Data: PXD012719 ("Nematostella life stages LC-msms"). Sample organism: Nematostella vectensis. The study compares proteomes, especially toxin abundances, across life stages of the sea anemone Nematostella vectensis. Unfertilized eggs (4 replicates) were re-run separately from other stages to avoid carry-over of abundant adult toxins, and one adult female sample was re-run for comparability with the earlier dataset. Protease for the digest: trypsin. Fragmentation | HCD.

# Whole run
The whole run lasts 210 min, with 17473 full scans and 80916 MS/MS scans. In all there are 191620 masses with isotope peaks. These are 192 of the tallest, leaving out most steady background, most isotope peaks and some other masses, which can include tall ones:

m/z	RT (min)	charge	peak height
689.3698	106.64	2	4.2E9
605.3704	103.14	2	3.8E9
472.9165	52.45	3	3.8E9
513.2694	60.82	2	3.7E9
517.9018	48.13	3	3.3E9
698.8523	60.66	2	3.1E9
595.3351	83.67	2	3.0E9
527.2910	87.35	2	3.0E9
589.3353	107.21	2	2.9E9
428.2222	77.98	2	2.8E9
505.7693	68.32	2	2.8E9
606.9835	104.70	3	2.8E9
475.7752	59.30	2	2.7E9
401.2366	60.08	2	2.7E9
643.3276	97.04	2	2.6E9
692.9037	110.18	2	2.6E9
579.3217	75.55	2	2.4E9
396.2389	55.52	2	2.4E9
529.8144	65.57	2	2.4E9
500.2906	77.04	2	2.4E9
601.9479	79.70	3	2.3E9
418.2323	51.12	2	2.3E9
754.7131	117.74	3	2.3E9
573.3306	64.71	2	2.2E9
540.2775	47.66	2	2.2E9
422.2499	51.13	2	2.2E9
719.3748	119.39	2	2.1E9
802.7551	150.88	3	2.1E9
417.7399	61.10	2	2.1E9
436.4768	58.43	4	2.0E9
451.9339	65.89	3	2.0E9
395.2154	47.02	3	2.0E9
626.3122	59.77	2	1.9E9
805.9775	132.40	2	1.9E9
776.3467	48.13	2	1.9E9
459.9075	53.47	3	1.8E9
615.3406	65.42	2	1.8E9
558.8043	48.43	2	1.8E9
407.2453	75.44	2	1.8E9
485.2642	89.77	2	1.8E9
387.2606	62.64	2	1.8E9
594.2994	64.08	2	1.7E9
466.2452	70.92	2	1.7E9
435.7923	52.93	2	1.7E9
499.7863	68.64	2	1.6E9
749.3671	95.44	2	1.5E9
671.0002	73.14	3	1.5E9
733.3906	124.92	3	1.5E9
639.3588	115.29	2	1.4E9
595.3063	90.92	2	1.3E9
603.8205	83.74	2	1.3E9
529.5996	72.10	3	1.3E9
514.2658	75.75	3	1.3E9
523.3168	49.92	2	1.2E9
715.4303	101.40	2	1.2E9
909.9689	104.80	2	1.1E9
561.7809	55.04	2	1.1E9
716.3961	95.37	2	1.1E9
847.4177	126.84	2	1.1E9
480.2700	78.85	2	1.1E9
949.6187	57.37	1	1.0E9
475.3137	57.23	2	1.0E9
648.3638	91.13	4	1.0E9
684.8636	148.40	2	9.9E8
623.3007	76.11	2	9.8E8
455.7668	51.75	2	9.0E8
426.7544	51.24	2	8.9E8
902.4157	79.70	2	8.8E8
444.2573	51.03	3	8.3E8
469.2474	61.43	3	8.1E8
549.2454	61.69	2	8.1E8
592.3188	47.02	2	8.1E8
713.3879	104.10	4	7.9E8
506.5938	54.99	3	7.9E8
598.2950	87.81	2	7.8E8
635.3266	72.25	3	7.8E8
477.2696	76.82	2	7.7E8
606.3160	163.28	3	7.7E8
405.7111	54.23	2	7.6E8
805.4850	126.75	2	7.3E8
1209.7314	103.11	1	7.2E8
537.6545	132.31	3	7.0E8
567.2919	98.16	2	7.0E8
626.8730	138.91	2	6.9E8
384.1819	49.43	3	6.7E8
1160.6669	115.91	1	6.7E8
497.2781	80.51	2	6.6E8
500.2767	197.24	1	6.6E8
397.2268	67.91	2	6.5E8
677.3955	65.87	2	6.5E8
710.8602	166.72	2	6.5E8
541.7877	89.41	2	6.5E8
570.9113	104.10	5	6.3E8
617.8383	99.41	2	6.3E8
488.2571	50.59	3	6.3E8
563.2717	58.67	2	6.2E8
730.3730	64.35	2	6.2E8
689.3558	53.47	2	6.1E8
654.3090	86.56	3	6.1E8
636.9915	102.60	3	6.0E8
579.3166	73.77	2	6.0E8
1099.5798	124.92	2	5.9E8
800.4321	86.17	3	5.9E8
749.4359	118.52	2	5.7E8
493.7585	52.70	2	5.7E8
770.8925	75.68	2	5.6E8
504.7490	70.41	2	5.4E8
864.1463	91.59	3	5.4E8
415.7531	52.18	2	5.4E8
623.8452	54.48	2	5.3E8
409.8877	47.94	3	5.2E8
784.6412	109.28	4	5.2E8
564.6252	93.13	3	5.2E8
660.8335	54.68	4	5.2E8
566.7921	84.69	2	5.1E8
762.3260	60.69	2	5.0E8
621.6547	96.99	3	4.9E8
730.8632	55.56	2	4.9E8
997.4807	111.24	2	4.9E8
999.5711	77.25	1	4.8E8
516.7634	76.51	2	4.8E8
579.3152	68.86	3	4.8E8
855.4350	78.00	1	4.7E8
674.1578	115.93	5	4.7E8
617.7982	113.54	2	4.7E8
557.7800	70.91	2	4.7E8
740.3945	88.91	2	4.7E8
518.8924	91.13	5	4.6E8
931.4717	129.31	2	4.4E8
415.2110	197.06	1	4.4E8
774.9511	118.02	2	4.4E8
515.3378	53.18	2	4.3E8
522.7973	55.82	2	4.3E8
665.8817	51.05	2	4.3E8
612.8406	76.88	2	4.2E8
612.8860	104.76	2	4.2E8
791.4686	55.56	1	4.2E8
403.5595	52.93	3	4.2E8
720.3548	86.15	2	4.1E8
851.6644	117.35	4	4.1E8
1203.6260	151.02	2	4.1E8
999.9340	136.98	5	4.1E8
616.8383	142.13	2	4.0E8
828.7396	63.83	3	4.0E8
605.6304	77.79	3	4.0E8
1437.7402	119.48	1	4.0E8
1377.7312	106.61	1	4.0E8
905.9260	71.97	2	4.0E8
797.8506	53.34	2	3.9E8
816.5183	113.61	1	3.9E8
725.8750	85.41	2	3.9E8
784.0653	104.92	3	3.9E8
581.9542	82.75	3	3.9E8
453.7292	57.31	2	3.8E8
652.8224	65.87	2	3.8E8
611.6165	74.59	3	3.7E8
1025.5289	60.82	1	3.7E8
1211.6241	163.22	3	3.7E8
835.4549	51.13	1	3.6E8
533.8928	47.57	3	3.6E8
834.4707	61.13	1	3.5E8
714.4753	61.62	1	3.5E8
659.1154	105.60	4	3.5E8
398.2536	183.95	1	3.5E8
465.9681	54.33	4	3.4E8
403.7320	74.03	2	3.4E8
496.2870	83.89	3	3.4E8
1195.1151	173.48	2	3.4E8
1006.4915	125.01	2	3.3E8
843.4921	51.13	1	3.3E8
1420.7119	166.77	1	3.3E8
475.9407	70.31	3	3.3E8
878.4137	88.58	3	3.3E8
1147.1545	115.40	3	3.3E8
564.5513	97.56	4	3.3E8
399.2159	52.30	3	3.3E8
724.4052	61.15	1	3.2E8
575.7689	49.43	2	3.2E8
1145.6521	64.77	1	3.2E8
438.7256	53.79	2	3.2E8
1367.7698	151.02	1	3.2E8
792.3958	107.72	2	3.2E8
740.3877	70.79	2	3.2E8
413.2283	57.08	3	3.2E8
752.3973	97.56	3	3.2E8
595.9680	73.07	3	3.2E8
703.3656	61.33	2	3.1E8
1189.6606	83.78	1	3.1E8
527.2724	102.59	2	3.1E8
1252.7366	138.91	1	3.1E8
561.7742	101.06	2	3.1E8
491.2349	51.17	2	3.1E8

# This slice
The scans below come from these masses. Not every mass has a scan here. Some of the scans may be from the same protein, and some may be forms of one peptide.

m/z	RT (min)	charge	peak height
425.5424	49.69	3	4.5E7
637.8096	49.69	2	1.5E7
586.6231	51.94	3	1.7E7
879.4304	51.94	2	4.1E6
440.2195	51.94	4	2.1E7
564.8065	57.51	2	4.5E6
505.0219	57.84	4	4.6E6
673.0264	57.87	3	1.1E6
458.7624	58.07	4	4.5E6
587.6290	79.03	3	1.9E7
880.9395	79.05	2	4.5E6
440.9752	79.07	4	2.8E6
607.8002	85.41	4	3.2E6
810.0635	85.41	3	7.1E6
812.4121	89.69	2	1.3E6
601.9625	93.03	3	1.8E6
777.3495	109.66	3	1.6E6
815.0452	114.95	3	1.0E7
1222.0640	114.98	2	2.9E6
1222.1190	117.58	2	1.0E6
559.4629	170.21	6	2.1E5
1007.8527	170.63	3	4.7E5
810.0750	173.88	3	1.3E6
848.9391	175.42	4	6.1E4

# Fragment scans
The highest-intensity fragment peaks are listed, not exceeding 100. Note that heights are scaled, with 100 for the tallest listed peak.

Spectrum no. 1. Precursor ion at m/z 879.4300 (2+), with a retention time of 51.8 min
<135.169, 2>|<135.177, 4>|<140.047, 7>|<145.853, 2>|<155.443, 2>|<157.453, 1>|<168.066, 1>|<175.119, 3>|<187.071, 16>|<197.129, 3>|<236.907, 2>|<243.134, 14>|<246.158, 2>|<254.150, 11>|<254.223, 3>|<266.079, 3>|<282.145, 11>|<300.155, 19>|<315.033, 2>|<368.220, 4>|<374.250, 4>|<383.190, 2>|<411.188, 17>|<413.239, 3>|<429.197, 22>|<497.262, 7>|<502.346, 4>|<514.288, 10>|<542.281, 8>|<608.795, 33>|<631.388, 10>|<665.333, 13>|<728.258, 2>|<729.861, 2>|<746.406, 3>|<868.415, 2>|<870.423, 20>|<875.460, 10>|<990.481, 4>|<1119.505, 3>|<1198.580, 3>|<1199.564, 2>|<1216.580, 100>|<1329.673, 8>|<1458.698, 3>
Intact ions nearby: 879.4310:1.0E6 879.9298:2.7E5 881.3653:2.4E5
ID: EGLELPEDEDEKKAR, probability 99%
Fragment ions: y10 at 1216.580, y10^2 at 608.795, b4 at 429.197, precursor-H2O^2 at 870.423, b3 at 300.155, b4-H2O at 411.188, b2 at 187.071, internal LE at 243.134, y11^2 at 665.333, b3-H2O at 282.145, y5 at 631.388, y7 at 875.460, a5 at 514.288, y11 at 1329.673, b5 at 542.281, y8 at 990.481, y4 at 502.346, y3 at 374.250, y1 at 175.119, internal GLEL at 413.239, y12 at 1458.698, y6 at 746.406, y10-H2O at 1198.580, y10-NH3 at 1199.564, y2 at 246.158, y12^2 at 729.861

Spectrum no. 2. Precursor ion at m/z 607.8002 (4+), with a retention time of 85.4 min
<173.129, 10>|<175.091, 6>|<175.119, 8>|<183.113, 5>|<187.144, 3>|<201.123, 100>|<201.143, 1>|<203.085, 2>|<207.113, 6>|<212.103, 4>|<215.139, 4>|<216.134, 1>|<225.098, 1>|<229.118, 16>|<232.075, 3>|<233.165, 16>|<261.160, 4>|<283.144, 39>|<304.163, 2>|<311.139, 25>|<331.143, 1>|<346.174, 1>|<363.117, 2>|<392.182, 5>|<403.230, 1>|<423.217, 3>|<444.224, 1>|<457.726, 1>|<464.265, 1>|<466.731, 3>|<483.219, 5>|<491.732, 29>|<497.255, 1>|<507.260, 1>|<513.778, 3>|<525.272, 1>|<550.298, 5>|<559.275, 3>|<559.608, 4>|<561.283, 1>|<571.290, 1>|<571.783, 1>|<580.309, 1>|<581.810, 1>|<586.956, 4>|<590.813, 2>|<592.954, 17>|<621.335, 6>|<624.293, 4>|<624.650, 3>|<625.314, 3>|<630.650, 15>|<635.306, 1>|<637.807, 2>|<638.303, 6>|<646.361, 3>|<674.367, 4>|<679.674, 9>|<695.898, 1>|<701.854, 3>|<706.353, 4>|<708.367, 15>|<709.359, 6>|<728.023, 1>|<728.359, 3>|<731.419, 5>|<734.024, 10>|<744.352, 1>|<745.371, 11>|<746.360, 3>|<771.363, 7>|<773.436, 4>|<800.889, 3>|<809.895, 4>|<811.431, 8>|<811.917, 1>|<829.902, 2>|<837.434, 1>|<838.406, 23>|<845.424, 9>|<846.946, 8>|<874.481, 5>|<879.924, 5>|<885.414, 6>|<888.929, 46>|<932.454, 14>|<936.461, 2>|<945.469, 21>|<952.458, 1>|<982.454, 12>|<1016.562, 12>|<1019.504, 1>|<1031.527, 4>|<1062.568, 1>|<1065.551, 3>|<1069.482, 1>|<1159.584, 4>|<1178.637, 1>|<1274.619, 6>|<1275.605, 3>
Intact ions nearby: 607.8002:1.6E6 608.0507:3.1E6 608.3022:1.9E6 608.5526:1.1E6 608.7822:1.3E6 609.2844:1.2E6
ID: DIYFITGESKDQVSHSAFVER, probability 99%
Fragment ions: a2 at 201.123, y16^2 at 888.929, internal YF-CO at 283.144, internal YF at 311.139, y15^2 at 838.406, y17^2 at 945.469, y16^3 at 592.954, internal FI-CO at 233.165, b2 at 229.118, y17^3 at 630.650, y6 at 708.367, y8 at 932.454, y13^2 at 745.371, y19^3 at 734.024, y18^3 at 679.674, y7 at 845.424, y1 at 175.119, y5 at 621.335, y11 at 1274.619, y16-H2O^2 at 879.924, y4 at 550.298, b3 at 392.182, y15^3 M+1 at 559.608, internal FI at 261.160, y10 at 1159.584, internal IT at 215.139, y9 at 1031.527, y14^2 at 809.895, y15^3 at 559.275, y7^2 at 423.217, y12^2 at 701.854, internal IT-CO at 187.144, y14-H2O^2 at 800.889, y8^2 at 466.731, y11^2 at 637.807, y17-H2O^2 at 936.461, y2 at 304.163, y10-NH3^2 at 571.783, internal SK at 216.134, y9-H2O^2 at 507.260, internal SH at 225.098, internal YFIT at 525.272, y10-H2O^2 at 571.290, y13^3 at 497.255, y8-H2O^2 at 457.726, y3 at 403.230, y6-NH3^2 at 346.174, b11^2 at 635.306

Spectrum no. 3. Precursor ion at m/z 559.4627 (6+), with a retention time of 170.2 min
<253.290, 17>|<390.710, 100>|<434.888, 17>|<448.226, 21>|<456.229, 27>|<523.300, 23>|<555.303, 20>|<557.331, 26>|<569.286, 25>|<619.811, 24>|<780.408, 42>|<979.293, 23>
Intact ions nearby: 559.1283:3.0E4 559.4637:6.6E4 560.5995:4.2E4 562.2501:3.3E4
ID: SLKDLVMLLYETSLLTSGFTLEDPQVHSGR via the M+2 peak, probability 60%
Fragment ions: y7^2 at 390.710, y7 at 780.408, y4 at 456.229, b5 at 557.331, y10^2 at 569.286, y11^2 at 619.811, y8^2 at 448.226, y5 at 555.303

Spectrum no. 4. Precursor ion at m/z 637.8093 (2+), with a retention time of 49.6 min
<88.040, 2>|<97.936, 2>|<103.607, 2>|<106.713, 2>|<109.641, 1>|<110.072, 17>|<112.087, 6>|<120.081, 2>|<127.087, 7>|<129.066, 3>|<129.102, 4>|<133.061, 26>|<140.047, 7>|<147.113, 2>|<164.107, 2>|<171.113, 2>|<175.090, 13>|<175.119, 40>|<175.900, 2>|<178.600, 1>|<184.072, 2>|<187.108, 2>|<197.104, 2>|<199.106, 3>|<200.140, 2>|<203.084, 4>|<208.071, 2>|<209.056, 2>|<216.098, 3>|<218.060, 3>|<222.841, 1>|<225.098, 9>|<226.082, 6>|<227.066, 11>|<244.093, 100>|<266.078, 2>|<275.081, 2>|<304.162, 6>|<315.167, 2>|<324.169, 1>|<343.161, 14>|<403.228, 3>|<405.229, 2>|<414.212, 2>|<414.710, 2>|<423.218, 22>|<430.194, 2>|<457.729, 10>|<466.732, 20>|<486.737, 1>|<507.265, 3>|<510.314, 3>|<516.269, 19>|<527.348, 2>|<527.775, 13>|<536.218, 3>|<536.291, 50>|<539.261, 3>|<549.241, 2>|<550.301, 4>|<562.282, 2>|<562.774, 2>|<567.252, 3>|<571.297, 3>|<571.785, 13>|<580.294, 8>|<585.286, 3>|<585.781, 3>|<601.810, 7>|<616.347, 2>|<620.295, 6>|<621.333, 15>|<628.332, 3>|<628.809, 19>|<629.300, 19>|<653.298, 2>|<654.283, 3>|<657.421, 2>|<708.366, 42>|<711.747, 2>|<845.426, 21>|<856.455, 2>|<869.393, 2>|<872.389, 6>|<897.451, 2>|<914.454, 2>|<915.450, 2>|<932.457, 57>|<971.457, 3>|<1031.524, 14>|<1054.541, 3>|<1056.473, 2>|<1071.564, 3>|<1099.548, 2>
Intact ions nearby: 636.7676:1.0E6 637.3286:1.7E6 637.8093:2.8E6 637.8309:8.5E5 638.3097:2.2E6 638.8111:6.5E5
Compared with scan 2, the neutral mass is about 1153.57 Da lighter. Shared peaks include that scan's y4, y5, y6, y7, y7^2, y8, y8^2 and y9.
ID: DQVSHSAFVER, probability 99%
Fragment ions: b2 at 244.093, y8 at 932.457, y6 at 708.366, y1 at 175.119, y7^2 at 423.218, y7 at 845.426, y8^2 at 466.732, precursor-NH3^2 at 629.300, y9^2 at 516.269, precursor-H2O^2 at 628.809, Imm-H at 110.072, y5 at 621.333, b3 at 343.161, y9 at 1031.524, y10-NH3^2 at 571.785, b2-NH3 at 227.066, y8-H2O^2 at 457.729, internal SH at 225.098, y10^2 at 580.294, b8 at 872.389, b2-H2O at 226.082, y2 at 304.162, Imm-R-NH3 at 112.087, y4 at 550.301, y10-H2O^2 at 571.297, b5 at 567.252, y3 at 403.228, a5 at 539.261, b6 at 654.283, a2 at 216.098, y9-H2O^2 at 507.265, b9 at 971.457, internal SH-CO at 197.104, b5-H2O at 549.241, y8-H2O M+1 at 915.450, b4 at 430.194, y7-H2O^2 at 414.212, y8-H2O at 914.454, internal VS at 187.108, a3 at 315.167, Imm-F at 120.081, a1 at 88.040, internal VSH at 324.169

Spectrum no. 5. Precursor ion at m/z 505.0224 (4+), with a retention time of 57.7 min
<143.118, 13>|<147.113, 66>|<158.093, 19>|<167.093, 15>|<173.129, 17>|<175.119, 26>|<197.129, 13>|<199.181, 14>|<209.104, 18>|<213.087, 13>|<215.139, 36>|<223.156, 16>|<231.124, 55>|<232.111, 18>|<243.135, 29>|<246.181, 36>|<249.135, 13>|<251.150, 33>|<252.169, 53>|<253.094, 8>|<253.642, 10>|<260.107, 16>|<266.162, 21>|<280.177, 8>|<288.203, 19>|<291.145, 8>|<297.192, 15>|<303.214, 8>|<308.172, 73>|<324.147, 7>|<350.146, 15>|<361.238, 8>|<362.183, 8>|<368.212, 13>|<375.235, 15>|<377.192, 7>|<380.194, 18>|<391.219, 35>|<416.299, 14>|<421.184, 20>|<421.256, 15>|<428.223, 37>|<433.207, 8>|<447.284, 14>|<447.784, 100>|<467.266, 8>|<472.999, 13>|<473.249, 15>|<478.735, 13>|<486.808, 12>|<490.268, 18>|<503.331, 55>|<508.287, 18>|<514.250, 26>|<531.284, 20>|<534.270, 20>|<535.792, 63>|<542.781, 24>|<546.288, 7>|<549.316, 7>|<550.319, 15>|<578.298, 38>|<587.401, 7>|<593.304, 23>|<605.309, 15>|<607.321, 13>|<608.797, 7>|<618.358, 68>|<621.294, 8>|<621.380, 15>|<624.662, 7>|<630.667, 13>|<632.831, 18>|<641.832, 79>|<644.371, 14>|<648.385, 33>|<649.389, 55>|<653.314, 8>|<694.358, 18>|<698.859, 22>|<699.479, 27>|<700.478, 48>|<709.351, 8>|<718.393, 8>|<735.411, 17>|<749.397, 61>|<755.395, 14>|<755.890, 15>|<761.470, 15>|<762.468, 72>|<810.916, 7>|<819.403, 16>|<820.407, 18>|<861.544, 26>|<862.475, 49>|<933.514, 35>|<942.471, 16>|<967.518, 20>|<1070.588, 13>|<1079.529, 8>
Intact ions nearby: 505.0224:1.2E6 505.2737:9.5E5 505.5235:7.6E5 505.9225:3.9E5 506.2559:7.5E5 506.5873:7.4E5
ID: KHLEINPDHAIMDSLRK, probability 99%
Fragment ions: y11^2 at 641.832, y5 at 618.358, y1 at 147.113, y9^2 at 535.792, y6 at 749.397, y4 at 503.331, y4^2 at 252.169, y7 at 862.475, b10^2 at 578.298, y11^3 at 428.223, y8 at 933.514, b9^2 at 542.781, y10^2 at 593.304, y12^2 at 698.859, b2 at 266.162, internal PDHA at 421.184, b9-NH3^2 at 534.270, b4 at 508.287, y11-H2O^2 at 632.831, internal HLE at 380.194, b6 at 735.411, y13^2 M+1 at 755.890, y16^4 M+1 at 473.249, b5 at 621.380, internal PDH at 350.146, y3 at 416.299, y13^2 at 755.395, b6^2 at 368.212, y9 at 1070.588, y16^4 at 472.999, b2-NH3 at 249.135, b6-NH3 at 718.393, b3-H2O at 361.238, internal HLE-H2O at 362.183, y8^2 at 467.266, y2 at 303.214, y14-H2O^2 at 810.916

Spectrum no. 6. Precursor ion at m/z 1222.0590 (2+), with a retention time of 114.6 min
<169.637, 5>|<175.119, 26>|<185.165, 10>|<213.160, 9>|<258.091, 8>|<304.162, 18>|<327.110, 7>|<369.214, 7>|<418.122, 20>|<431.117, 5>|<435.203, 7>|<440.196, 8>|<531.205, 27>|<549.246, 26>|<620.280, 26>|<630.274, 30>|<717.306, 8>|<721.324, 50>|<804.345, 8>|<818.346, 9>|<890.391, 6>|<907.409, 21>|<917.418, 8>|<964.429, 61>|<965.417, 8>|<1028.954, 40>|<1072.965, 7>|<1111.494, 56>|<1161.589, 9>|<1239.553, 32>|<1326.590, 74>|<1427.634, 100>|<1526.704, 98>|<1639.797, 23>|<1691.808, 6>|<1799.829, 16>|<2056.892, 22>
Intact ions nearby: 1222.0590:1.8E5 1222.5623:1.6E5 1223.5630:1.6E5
ID: LVSSPC(cam)C(cam)IVTSQFGWTANMER, probability 99%
Fragment ions: y12 at 1427.634, y13 at 1526.704, y11 at 1326.590, y8 at 964.429, y9 at 1111.494, y6 at 721.324, y17^2 at 1028.954, y10 at 1239.553, internal PC(cam)C(cam)IV at 630.274, internal PC(cam)C(cam)I at 531.205, y5 at 620.280, y1 at 175.119, y4 at 549.246, y14 at 1639.797, y17 at 2056.892, y7 at 907.409, internal PC(cam)C(cam) at 418.122, y2 at 304.162, y15 at 1799.829, a2 at 185.165, b2 at 213.160, internal PC(cam) at 258.091, b8 at 917.418, b7 at 804.345, b4-H2O at 369.214, y3 at 435.203, y7-NH3 at 890.391

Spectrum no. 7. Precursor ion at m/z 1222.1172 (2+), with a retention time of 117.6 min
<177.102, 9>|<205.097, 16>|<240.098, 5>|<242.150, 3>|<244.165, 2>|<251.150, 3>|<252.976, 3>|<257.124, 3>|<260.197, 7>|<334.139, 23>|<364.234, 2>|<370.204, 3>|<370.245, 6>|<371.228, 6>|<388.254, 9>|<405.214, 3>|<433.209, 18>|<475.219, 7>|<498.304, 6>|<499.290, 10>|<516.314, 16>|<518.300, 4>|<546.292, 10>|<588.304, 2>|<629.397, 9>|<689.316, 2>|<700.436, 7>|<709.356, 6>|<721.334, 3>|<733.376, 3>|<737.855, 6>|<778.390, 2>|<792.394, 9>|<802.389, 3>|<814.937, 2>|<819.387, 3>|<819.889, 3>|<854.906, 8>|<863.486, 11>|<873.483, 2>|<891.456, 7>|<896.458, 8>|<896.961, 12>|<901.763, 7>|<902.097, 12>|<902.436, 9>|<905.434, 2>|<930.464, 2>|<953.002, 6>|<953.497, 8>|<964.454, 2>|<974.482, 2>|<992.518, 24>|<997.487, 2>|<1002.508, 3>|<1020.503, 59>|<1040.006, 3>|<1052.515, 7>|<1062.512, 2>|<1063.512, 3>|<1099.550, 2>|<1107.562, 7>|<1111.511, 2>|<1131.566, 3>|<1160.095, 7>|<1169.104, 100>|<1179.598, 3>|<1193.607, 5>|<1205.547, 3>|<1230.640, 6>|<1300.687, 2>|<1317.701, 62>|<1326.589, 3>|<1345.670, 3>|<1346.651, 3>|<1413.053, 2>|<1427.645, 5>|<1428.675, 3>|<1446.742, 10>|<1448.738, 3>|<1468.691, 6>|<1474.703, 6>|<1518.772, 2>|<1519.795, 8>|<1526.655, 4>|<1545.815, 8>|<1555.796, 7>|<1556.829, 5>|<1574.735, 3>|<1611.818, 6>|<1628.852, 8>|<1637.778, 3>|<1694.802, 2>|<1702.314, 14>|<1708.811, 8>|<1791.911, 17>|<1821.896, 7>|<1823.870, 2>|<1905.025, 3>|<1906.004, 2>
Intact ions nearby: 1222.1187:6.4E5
ID: none found

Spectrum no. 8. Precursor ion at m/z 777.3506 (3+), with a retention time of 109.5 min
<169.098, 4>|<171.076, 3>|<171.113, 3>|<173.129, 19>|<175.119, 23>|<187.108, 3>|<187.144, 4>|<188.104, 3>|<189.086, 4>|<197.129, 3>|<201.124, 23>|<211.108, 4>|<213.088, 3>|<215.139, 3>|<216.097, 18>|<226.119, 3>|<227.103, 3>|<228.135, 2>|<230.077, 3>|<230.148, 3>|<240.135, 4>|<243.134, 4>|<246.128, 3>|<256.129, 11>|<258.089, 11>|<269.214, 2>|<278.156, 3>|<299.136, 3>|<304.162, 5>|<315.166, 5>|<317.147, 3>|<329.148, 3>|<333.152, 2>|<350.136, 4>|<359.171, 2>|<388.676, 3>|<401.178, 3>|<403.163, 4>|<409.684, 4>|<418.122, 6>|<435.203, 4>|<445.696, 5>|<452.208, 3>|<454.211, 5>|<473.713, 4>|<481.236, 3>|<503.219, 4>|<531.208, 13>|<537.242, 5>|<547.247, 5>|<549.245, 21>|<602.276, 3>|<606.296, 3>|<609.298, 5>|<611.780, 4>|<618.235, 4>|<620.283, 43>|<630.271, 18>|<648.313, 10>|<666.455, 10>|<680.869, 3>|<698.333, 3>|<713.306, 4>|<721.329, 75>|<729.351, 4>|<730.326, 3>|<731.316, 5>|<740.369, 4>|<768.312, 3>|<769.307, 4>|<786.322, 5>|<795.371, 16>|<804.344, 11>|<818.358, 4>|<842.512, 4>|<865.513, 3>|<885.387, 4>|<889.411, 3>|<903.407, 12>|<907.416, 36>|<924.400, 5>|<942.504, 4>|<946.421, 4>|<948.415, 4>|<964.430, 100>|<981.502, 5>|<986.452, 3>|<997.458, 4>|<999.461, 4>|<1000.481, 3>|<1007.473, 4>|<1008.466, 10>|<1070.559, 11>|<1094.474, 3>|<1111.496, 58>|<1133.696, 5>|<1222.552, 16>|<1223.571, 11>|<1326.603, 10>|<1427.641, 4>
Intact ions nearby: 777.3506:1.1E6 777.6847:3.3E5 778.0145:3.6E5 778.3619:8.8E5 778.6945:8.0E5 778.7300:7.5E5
Compared with scan 6, the neutral mass is about 113.07 Da lighter. Recurring here: scan 6's y4, y5, y6, y7, y8, y9, y11 and y12. Moved by the same mass: scan 6's b8 to 804.344 (b7 here).
ID: VSSPC(cam)C(cam)IVTSQFGWTANMER, probability 99%
Fragment ions: y8 at 964.430, y6 at 721.329, y9 at 1111.496, y5 at 620.283, y7 at 907.416, internal VT at 201.124, y1 at 175.119, y4 at 549.245, internal VT-CO at 173.129, internal SQ at 216.097, internal PC(cam)C(cam)IV at 630.271, internal PC(cam)C(cam)I at 531.208, b8 at 903.407, internal PC(cam) at 258.089, b7 at 804.344, b3-H2O at 256.129, y11 at 1326.603, internal PC(cam)C(cam) at 418.122, y7^2 at 454.211, y7-NH3^2 at 445.696, y2 at 304.162, y9-H2O^2 at 547.247, b7-H2O at 786.322, y12 at 1427.641, b2-H2O at 169.098, y8-H2O^2 at 473.713, internal TS at 189.086, y3 at 435.203, y8-H2O at 946.421, internal TSQ-H2O at 299.136, b2 at 187.108, internal TS-H2O at 171.076, internal TSQ at 317.147, y9-NH3 at 1094.474, internal SQ-CO at 188.104, y5-H2O at 602.276, b9-H2O at 986.452, internal WTA at 359.171

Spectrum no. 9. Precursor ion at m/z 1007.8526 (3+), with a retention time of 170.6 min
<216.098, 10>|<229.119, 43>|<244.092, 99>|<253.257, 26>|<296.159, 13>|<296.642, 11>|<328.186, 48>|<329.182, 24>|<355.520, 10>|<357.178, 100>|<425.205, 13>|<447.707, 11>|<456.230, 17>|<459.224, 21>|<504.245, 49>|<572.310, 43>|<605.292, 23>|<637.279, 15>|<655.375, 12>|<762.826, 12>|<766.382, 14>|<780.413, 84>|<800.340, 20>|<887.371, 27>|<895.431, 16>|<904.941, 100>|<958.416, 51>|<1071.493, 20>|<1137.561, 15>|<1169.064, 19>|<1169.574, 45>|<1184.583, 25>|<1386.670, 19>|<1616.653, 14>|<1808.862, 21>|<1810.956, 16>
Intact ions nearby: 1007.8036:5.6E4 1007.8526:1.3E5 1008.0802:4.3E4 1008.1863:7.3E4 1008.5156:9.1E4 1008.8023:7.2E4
ID: DLVMLLYETSLLTSGFTLEDPQVHSGR, probability 90%
Fragment ions: y7 at 780.413, b3 at 328.186, y21^2 M+1 at 1169.574, b2 at 229.119, b5 at 572.310, b4 at 459.224, y21^2 at 1169.064, b25-H2O^2 at 1386.670, y4 at 456.230, y8 at 895.431, y10 at 1137.561

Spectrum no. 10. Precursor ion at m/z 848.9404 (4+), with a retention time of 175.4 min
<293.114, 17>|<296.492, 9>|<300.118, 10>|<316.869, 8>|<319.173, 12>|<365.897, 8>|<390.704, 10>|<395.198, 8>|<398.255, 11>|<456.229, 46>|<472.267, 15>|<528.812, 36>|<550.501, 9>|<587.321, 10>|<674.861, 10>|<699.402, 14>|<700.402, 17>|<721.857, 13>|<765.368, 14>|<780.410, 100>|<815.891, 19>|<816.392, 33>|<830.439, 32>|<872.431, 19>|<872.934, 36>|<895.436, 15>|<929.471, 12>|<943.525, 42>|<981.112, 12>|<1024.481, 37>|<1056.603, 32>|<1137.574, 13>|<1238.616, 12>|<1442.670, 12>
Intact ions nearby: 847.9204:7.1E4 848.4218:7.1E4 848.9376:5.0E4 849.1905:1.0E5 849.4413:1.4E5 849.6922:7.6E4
ID: (carb)-SLKDLVMLLYETSLLTSGFTLEDPQVHSGR, probability 25%
Fragment ions: y7 at 780.410, y4 at 456.229, b8 at 943.525, y9 at 1024.481, y16^2 M+1 at 872.934, b9^2 at 528.812, y15^2 M+1 at 816.392, b9 at 1056.603, b7 at 830.439, y16^2 at 872.431, y15^2 at 815.891, internal YE at 293.114, b8^2 at 472.267, y8 at 895.436, y14^2 at 765.368, b6 at 699.402, y10 at 1137.574, y13^2 at 721.857, y11 at 1238.616, y3 at 319.173, y7^2 at 390.704, b11^2 at 674.861

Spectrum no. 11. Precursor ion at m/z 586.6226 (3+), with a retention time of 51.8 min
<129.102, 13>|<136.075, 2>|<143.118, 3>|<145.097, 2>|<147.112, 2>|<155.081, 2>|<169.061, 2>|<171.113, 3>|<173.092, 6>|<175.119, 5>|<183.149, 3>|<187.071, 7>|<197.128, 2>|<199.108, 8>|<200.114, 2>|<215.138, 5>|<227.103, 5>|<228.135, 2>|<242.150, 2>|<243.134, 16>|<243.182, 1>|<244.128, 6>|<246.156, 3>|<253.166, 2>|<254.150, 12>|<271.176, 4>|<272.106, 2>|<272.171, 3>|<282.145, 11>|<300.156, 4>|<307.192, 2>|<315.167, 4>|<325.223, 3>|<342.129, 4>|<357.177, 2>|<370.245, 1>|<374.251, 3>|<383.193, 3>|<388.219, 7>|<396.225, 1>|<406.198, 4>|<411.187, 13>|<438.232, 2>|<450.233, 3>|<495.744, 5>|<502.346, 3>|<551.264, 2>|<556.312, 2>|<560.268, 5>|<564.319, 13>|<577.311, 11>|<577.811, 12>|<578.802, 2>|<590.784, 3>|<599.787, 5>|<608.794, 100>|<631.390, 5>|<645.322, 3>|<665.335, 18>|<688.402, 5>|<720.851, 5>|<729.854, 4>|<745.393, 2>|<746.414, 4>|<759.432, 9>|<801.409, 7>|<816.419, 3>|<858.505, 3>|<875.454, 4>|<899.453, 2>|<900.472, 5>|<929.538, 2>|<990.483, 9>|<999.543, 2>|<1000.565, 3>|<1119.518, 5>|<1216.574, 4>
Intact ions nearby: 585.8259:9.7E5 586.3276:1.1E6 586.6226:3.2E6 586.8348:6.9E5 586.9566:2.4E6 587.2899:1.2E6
Same neutral mass as scan 1, in a different charge state and at about the same time. Recurring here: that scan's y5, y6, y7, y8, y10, y10^2, y11^2 and y12^2.
ID: EGLELPEDEDEKKAR, probability 99%
Fragment ions: y10^2 at 608.794, y11^2 at 665.335, internal LE at 243.134, b4-H2O at 411.187, b3-H2O at 282.145, y8 at 990.483, internal PE-CO at 199.108, b2 at 187.071, y8^2 at 495.744, y1 at 175.119, internal LE-CO at 215.138, y9^2 at 560.268, y10-H2O^2 at 599.787, y12-H2O^2 at 720.851, y9 at 1119.518, internal PE at 227.103, y5 at 631.390, internal PED at 342.129, y7 at 875.454, y12^2 at 729.854, b3 at 300.156, y10 at 1216.574, y6 at 746.414, y2 at 246.156, internal GL-CO at 143.118, y3 at 374.251, y4 at 502.346, internal GL at 171.113, b2-H2O at 169.061, y9-H2O^2 at 551.264, y7^2 at 438.232, y5-H2O^2 at 307.192

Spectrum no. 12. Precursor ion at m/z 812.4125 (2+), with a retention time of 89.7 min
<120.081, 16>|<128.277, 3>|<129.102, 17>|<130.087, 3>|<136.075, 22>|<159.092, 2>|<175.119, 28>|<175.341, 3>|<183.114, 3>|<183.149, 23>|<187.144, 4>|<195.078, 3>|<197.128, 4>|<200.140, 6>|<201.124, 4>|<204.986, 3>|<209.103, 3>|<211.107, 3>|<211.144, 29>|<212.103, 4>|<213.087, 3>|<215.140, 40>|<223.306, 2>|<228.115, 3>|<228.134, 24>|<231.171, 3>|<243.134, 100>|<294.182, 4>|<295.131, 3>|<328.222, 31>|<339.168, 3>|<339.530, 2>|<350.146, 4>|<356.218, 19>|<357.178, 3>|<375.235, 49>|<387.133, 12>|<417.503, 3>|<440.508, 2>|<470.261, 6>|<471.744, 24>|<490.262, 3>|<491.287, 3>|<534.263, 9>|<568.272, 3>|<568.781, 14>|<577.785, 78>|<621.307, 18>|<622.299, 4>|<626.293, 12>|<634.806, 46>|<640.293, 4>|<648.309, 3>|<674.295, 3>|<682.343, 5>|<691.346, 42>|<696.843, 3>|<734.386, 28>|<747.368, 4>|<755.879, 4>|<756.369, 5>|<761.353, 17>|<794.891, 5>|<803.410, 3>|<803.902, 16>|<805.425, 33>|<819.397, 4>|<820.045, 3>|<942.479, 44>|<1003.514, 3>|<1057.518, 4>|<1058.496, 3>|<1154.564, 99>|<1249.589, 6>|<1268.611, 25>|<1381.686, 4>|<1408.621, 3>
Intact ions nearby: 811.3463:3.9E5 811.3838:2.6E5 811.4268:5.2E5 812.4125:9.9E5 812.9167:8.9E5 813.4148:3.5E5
ID: LEINPDHAIMDSLR, probability 99%
Fragment ions: b2 at 243.134, y10 at 1154.564, y10^2 at 577.785, y3 at 375.235, y11^2 at 634.806, y8 at 942.479, y12^2 at 691.346, a2 at 215.140, y7 at 805.425, a3 at 328.222, y6 at 734.386, y1 at 175.119, y11 at 1268.611, internal IN at 228.134, y8^2 at 471.744, b3 at 356.218, y5 at 621.307, precursor-NH3^2 at 803.902, y10-H2O^2 at 568.781, y11-NH3^2 at 626.293, b4 at 470.261, b11 at 1249.589, internal IN-CO at 200.140, b6 at 682.343, b7 at 819.397, y9 at 1057.518, internal SL at 201.124, internal PDH at 350.146, y12 at 1381.686, internal NP at 212.103, precursor-H2O^2 at 803.410, y4 at 490.262, internal PD at 213.087, b9 at 1003.514, internal EIN at 357.178, internal EIN-H2O at 339.168, internal SL-H2O at 183.114, internal HA at 209.103

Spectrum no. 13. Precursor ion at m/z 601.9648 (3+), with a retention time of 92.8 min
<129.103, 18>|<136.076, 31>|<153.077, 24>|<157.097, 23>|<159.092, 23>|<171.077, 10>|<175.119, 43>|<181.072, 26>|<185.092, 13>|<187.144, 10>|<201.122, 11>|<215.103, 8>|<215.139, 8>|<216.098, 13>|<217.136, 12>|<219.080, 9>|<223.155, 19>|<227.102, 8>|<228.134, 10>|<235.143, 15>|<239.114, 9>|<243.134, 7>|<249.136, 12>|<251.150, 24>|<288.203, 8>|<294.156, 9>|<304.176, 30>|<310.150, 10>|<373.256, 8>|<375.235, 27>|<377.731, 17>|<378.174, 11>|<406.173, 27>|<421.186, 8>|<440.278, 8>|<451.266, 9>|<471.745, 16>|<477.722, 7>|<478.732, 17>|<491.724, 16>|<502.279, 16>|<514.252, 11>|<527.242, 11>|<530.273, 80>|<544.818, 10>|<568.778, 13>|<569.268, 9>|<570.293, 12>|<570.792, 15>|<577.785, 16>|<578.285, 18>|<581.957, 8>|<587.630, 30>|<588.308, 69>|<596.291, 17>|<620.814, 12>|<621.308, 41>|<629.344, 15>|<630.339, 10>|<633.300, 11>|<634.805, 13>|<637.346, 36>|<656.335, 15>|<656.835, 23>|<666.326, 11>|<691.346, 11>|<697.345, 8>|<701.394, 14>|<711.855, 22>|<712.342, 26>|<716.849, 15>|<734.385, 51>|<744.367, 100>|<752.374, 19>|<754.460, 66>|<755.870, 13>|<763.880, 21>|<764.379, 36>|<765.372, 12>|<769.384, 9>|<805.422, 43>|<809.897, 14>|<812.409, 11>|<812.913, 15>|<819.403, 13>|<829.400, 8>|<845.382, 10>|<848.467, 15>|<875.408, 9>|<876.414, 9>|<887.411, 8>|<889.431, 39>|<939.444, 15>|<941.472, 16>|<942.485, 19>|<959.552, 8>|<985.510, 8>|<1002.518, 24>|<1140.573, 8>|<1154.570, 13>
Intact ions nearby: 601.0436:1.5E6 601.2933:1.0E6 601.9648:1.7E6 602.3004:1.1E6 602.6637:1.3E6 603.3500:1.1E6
Compared with scan 12, the neutral mass is about 180.06 Da heavier. Shared peaks include scan 12's y6, y7, y8, y8^2, y10, y10^2, y11^2 and y12^2.
ID: (carb)-HLEINPDHAIMDSLR, probability 90%
Fragment ions: y6 at 734.385, y7 at 805.422, y1 at 175.119, y5 at 621.308, y3 at 375.235, b1 at 181.072, a1 at 153.077, y8 at 942.485, y10^2 M+1 at 578.285, precursor-NH3^3 at 596.291, y10^2 at 577.785, y8^2 at 471.745, b8-NH3^2 at 491.724, y14^2 M+1 at 812.913, y13^2 at 755.870, y10-H2O^2 at 568.778, y11^2 at 634.805, y10 at 1154.570, b5-NH3 at 633.300, y14^2 at 812.409, b9-NH3^2 at 527.242, y12^2 at 691.346, b7-NH3 at 845.382, b2 at 294.156, y10-NH3^2 at 569.268, y2 at 288.203, internal PDHA at 421.186

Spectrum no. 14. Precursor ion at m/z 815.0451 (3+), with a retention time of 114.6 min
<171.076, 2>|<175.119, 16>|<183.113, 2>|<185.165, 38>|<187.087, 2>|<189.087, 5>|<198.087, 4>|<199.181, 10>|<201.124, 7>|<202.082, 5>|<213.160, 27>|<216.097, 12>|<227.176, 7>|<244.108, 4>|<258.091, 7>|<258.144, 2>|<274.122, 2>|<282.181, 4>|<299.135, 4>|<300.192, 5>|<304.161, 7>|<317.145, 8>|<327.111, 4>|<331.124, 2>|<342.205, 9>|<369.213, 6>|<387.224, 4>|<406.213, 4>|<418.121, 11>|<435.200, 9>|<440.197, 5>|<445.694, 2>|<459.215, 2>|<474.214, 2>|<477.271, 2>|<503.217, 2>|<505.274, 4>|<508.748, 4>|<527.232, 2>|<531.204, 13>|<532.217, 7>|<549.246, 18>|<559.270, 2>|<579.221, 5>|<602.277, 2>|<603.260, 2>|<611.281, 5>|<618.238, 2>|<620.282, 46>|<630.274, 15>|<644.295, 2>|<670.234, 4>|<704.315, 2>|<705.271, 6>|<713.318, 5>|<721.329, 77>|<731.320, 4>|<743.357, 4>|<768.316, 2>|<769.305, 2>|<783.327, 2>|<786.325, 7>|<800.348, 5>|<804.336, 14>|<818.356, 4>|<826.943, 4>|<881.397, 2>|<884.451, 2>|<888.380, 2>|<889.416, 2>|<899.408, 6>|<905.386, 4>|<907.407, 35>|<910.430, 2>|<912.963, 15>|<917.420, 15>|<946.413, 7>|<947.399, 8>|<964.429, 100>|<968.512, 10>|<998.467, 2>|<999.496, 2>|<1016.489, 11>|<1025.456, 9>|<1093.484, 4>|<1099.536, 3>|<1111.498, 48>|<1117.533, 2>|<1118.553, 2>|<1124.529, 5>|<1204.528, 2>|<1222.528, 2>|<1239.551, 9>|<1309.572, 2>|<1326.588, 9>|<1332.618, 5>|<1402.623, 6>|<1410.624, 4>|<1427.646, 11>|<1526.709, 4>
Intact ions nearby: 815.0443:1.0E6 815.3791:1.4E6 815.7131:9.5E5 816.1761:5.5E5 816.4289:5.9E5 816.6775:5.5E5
Same neutral mass as scan 6, at another charge and at about the same time. Shared peaks include that scan's y6, y7, y8, y9, y10, y11, y12 and y13.
ID: LVSSPC(cam)C(cam)IVTSQFGWTANMER, probability 99%
Fragment ions: y8 at 964.429, y6 at 721.329, y9 at 1111.498, y5 at 620.282, a2 at 185.165, y7 at 907.407, b2 at 213.160, y4 at 549.246, y1 at 175.119, b8 at 917.420, internal PC(cam)C(cam)IV at 630.274, b7 at 804.336, internal PC(cam)C(cam)I at 531.204, internal SQ at 216.097, internal PC(cam)C(cam) at 418.121, y12 at 1427.646, b9 at 1016.489, y3 at 435.200, y10 at 1239.551, y11 at 1326.588, internal TSQ at 317.145, y8-NH3 at 947.399, internal VT at 201.124, b7-H2O at 786.325, y4-NH3 at 532.217, y2 at 304.161, y8-H2O at 946.413, internal PC(cam) at 258.091, b4-H2O at 369.213, b8-H2O at 899.408, y10-H2O^2 at 611.281, internal TS at 189.087, b12 at 1332.618, b3 at 300.192, y13 at 1526.709, y9-H2O at 1093.484, internal GW at 244.108, internal SQ-H2O at 198.087, b3-H2O at 282.181, internal PC(cam)C(cam)IVT at 731.320, b4 at 387.224, internal TSQ-H2O at 299.135, y12-NH3 at 1410.624, b10-H2O at 1099.536, y7-NH3^2 at 445.694, internal TS-H2O at 171.076, internal C(cam)I at 274.122, y11-NH3 at 1309.572, y10-NH3 at 1222.528, y5-H2O at 602.277, y5-NH3 at 603.260, internal VT-H2O at 183.113, b9-H2O at 998.467, b10 at 1117.533

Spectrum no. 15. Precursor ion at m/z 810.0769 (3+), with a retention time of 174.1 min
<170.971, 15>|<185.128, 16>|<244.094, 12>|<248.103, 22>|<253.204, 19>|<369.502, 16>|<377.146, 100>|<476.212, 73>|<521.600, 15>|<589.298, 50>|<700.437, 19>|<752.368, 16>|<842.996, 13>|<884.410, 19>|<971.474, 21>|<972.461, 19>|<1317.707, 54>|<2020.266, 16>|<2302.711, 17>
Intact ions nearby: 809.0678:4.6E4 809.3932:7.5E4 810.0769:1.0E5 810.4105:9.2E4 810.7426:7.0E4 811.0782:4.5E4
ID: (carb)-GFEVLYMVEPIDEYAIQQLK, probability 40%
Fragment ions: b3 at 377.146, b4 at 476.212, y11 at 1317.707, b5 at 589.298, b2 at 248.103, y6 at 700.437, internal AI at 185.128, b6 at 752.368

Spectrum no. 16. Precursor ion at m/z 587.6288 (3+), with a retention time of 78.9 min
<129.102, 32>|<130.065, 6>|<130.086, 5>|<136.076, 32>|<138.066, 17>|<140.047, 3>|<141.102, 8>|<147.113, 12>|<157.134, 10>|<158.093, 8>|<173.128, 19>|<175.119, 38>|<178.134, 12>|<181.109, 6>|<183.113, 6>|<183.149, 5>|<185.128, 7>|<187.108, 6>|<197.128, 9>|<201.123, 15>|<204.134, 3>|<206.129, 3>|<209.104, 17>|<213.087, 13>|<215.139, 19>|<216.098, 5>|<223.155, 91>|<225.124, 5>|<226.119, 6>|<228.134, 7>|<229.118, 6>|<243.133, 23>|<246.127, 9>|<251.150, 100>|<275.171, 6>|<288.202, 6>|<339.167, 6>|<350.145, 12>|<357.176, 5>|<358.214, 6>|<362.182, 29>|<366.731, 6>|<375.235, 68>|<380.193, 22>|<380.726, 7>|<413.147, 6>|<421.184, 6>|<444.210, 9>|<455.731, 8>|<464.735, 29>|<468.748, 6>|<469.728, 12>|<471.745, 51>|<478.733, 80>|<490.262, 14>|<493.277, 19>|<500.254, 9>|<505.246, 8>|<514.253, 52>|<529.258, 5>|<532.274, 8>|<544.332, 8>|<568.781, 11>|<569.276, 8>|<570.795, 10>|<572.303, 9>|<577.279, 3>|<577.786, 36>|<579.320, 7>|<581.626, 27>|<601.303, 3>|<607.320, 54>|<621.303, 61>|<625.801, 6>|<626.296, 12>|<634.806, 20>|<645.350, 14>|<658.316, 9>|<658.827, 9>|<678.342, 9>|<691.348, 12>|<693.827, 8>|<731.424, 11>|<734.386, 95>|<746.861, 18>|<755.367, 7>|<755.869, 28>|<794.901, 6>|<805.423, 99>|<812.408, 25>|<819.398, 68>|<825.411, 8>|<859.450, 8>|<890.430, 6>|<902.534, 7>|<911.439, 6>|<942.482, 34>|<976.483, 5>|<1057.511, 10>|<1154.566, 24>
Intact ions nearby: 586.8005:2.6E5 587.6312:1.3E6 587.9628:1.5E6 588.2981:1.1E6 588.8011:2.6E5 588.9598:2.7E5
Compared with scan 13, the neutral mass is about 43.01 Da lighter. The peaks in common include scan 13's y8, y8^2, y10, y10^2, y11^2, y12^2, y13^2 and y14^2. Shifted by that mass: that scan's b2 to 251.150.
ID: HLEINPDHAIMDSLR, probability 99%
Fragment ions: b2 at 251.150, y7 at 805.423, y6 at 734.386, a2 at 223.155, b8^2 at 478.733, b7 at 819.398, y3 at 375.235, y5 at 621.303, b5 at 607.320, b9^2 at 514.253, y8^2 at 471.745, y1 at 175.119, y10^2 at 577.786, y8 at 942.482, b3-H2O at 362.182, y13^2 at 755.869, precursor-H2O^3 at 581.626, y14^2 at 812.408, y10 at 1154.566, internal LE at 243.133, b3 at 380.193, y11^2 at 634.806, b4 at 493.277, internal SL-CO at 173.128, internal LE-CO at 215.139, y13-H2O^2 at 746.861, internal HA at 209.104, internal SL at 201.123, y4 at 490.262, internal PD at 213.087, b8-H2O^2 at 469.728, y12^2 at 691.348, internal PDH at 350.145, y11-NH3^2 at 626.296, y10-H2O^2 at 568.781, y9 at 1057.511, b10^2 at 570.795, internal AI-CO at 157.134, y10-NH3^2 at 569.276, b9-H2O^2 at 505.246, b12^2 at 693.827, y1-NH3 at 158.093, internal IN at 228.134, internal AI at 185.128, y2 at 288.202, internal PDHA at 421.184, internal HA-CO at 181.109, y11-H2O^2 at 625.801, internal EIN-H2O at 339.167, internal SL-H2O at 183.113, internal LE-H2O at 225.124, y9^2 at 529.258, internal EIN at 357.176

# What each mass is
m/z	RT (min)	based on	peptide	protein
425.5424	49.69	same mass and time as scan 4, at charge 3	DQVSHSAFVER	Histidine kinase/HSP90-like ATPase domain-containing protein (A7RJ66)
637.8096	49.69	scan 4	DQVSHSAFVER	Histidine kinase/HSP90-like ATPase domain-containing protein (A7RJ66)
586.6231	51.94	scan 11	EGLELPEDEDEKKAR	Histidine kinase/HSP90-like ATPase domain-containing protein (A7RJ66)
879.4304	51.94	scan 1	EGLELPEDEDEKKAR	Histidine kinase/HSP90-like ATPase domain-containing protein (A7RJ66)
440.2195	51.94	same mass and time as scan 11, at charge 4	EGLELPEDEDEKKAR	Histidine kinase/HSP90-like ATPase domain-containing protein (A7RJ66)
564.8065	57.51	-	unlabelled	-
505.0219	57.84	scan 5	KHLEINPDHAIMDSLRK	Histidine kinase/HSP90-like ATPase domain-containing protein (A7RJ66)
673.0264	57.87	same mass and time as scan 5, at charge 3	KHLEINPDHAIMDSLRK	Histidine kinase/HSP90-like ATPase domain-containing protein (A7RJ66)
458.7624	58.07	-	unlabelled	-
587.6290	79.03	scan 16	HLEINPDHAIMDSLR	Histidine kinase/HSP90-like ATPase domain-containing protein (A7RJ66)
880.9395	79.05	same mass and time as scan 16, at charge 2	HLEINPDHAIMDSLR	Histidine kinase/HSP90-like ATPase domain-containing protein (A7RJ66)
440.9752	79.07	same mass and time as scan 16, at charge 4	HLEINPDHAIMDSLR	Histidine kinase/HSP90-like ATPase domain-containing protein (A7RJ66)
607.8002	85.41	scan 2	DIYFITGESKDQVSHSAFVER	Histidine kinase/HSP90-like ATPase domain-containing protein (A7RJ66)
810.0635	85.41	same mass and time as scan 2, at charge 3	DIYFITGESKDQVSHSAFVER	Histidine kinase/HSP90-like ATPase domain-containing protein (A7RJ66)
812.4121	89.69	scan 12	LEINPDHAIMDSLR	Histidine kinase/HSP90-like ATPase domain-containing protein (A7RJ66)
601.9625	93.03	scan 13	(carb)-HLEINPDHAIMDSLR	Histidine kinase/HSP90-like ATPase domain-containing protein (A7RJ66)
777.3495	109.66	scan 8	VSSPC(cam)C(cam)IVTSQFGWTANMER	Histidine kinase/HSP90-like ATPase domain-containing protein (A7RJ66)
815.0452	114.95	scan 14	LVSSPC(cam)C(cam)IVTSQFGWTANMER	Histidine kinase/HSP90-like ATPase domain-containing protein (A7RJ66)
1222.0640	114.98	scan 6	LVSSPC(cam)C(cam)IVTSQFGWTANMER	Histidine kinase/HSP90-like ATPase domain-containing protein (A7RJ66)
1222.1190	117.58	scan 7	unlabelled	-
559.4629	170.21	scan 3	SLKDLVMLLYETSLLTSGFTLEDPQVHSGR via the M+2 peak (uncertain)	Histidine kinase/HSP90-like ATPase domain-containing protein (A7RJ66), if the peptide is right
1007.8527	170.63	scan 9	DLVMLLYETSLLTSGFTLEDPQVHSGR	Histidine kinase/HSP90-like ATPase domain-containing protein (A7RJ66)
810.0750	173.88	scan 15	(carb)-GFEVLYMVEPIDEYAIQQLK (only a guess)	Histidine kinase/HSP90-like ATPase domain-containing protein (A7RJ66), if the peptide is right
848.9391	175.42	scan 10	(carb)-SLKDLVMLLYETSLLTSGFTLEDPQVHSGR (only a guess)	Histidine kinase/HSP90-like ATPase domain-containing protein (A7RJ66), if the peptide is right

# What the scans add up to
- Scans 1, 2, 4, 5, 6, 8, 9, 11, 12, 13, 14 and 16: 9 peptides of Histidine kinase/HSP90-like ATPase domain-containing protein (NEMVEDRAFT_v1g178640, A7RJ66). These scans cover residues 484-504, 541-555, 586-606, 626-642 and 655-681 of its 727 residues. Scans 3, 10 and 15 may belong here too.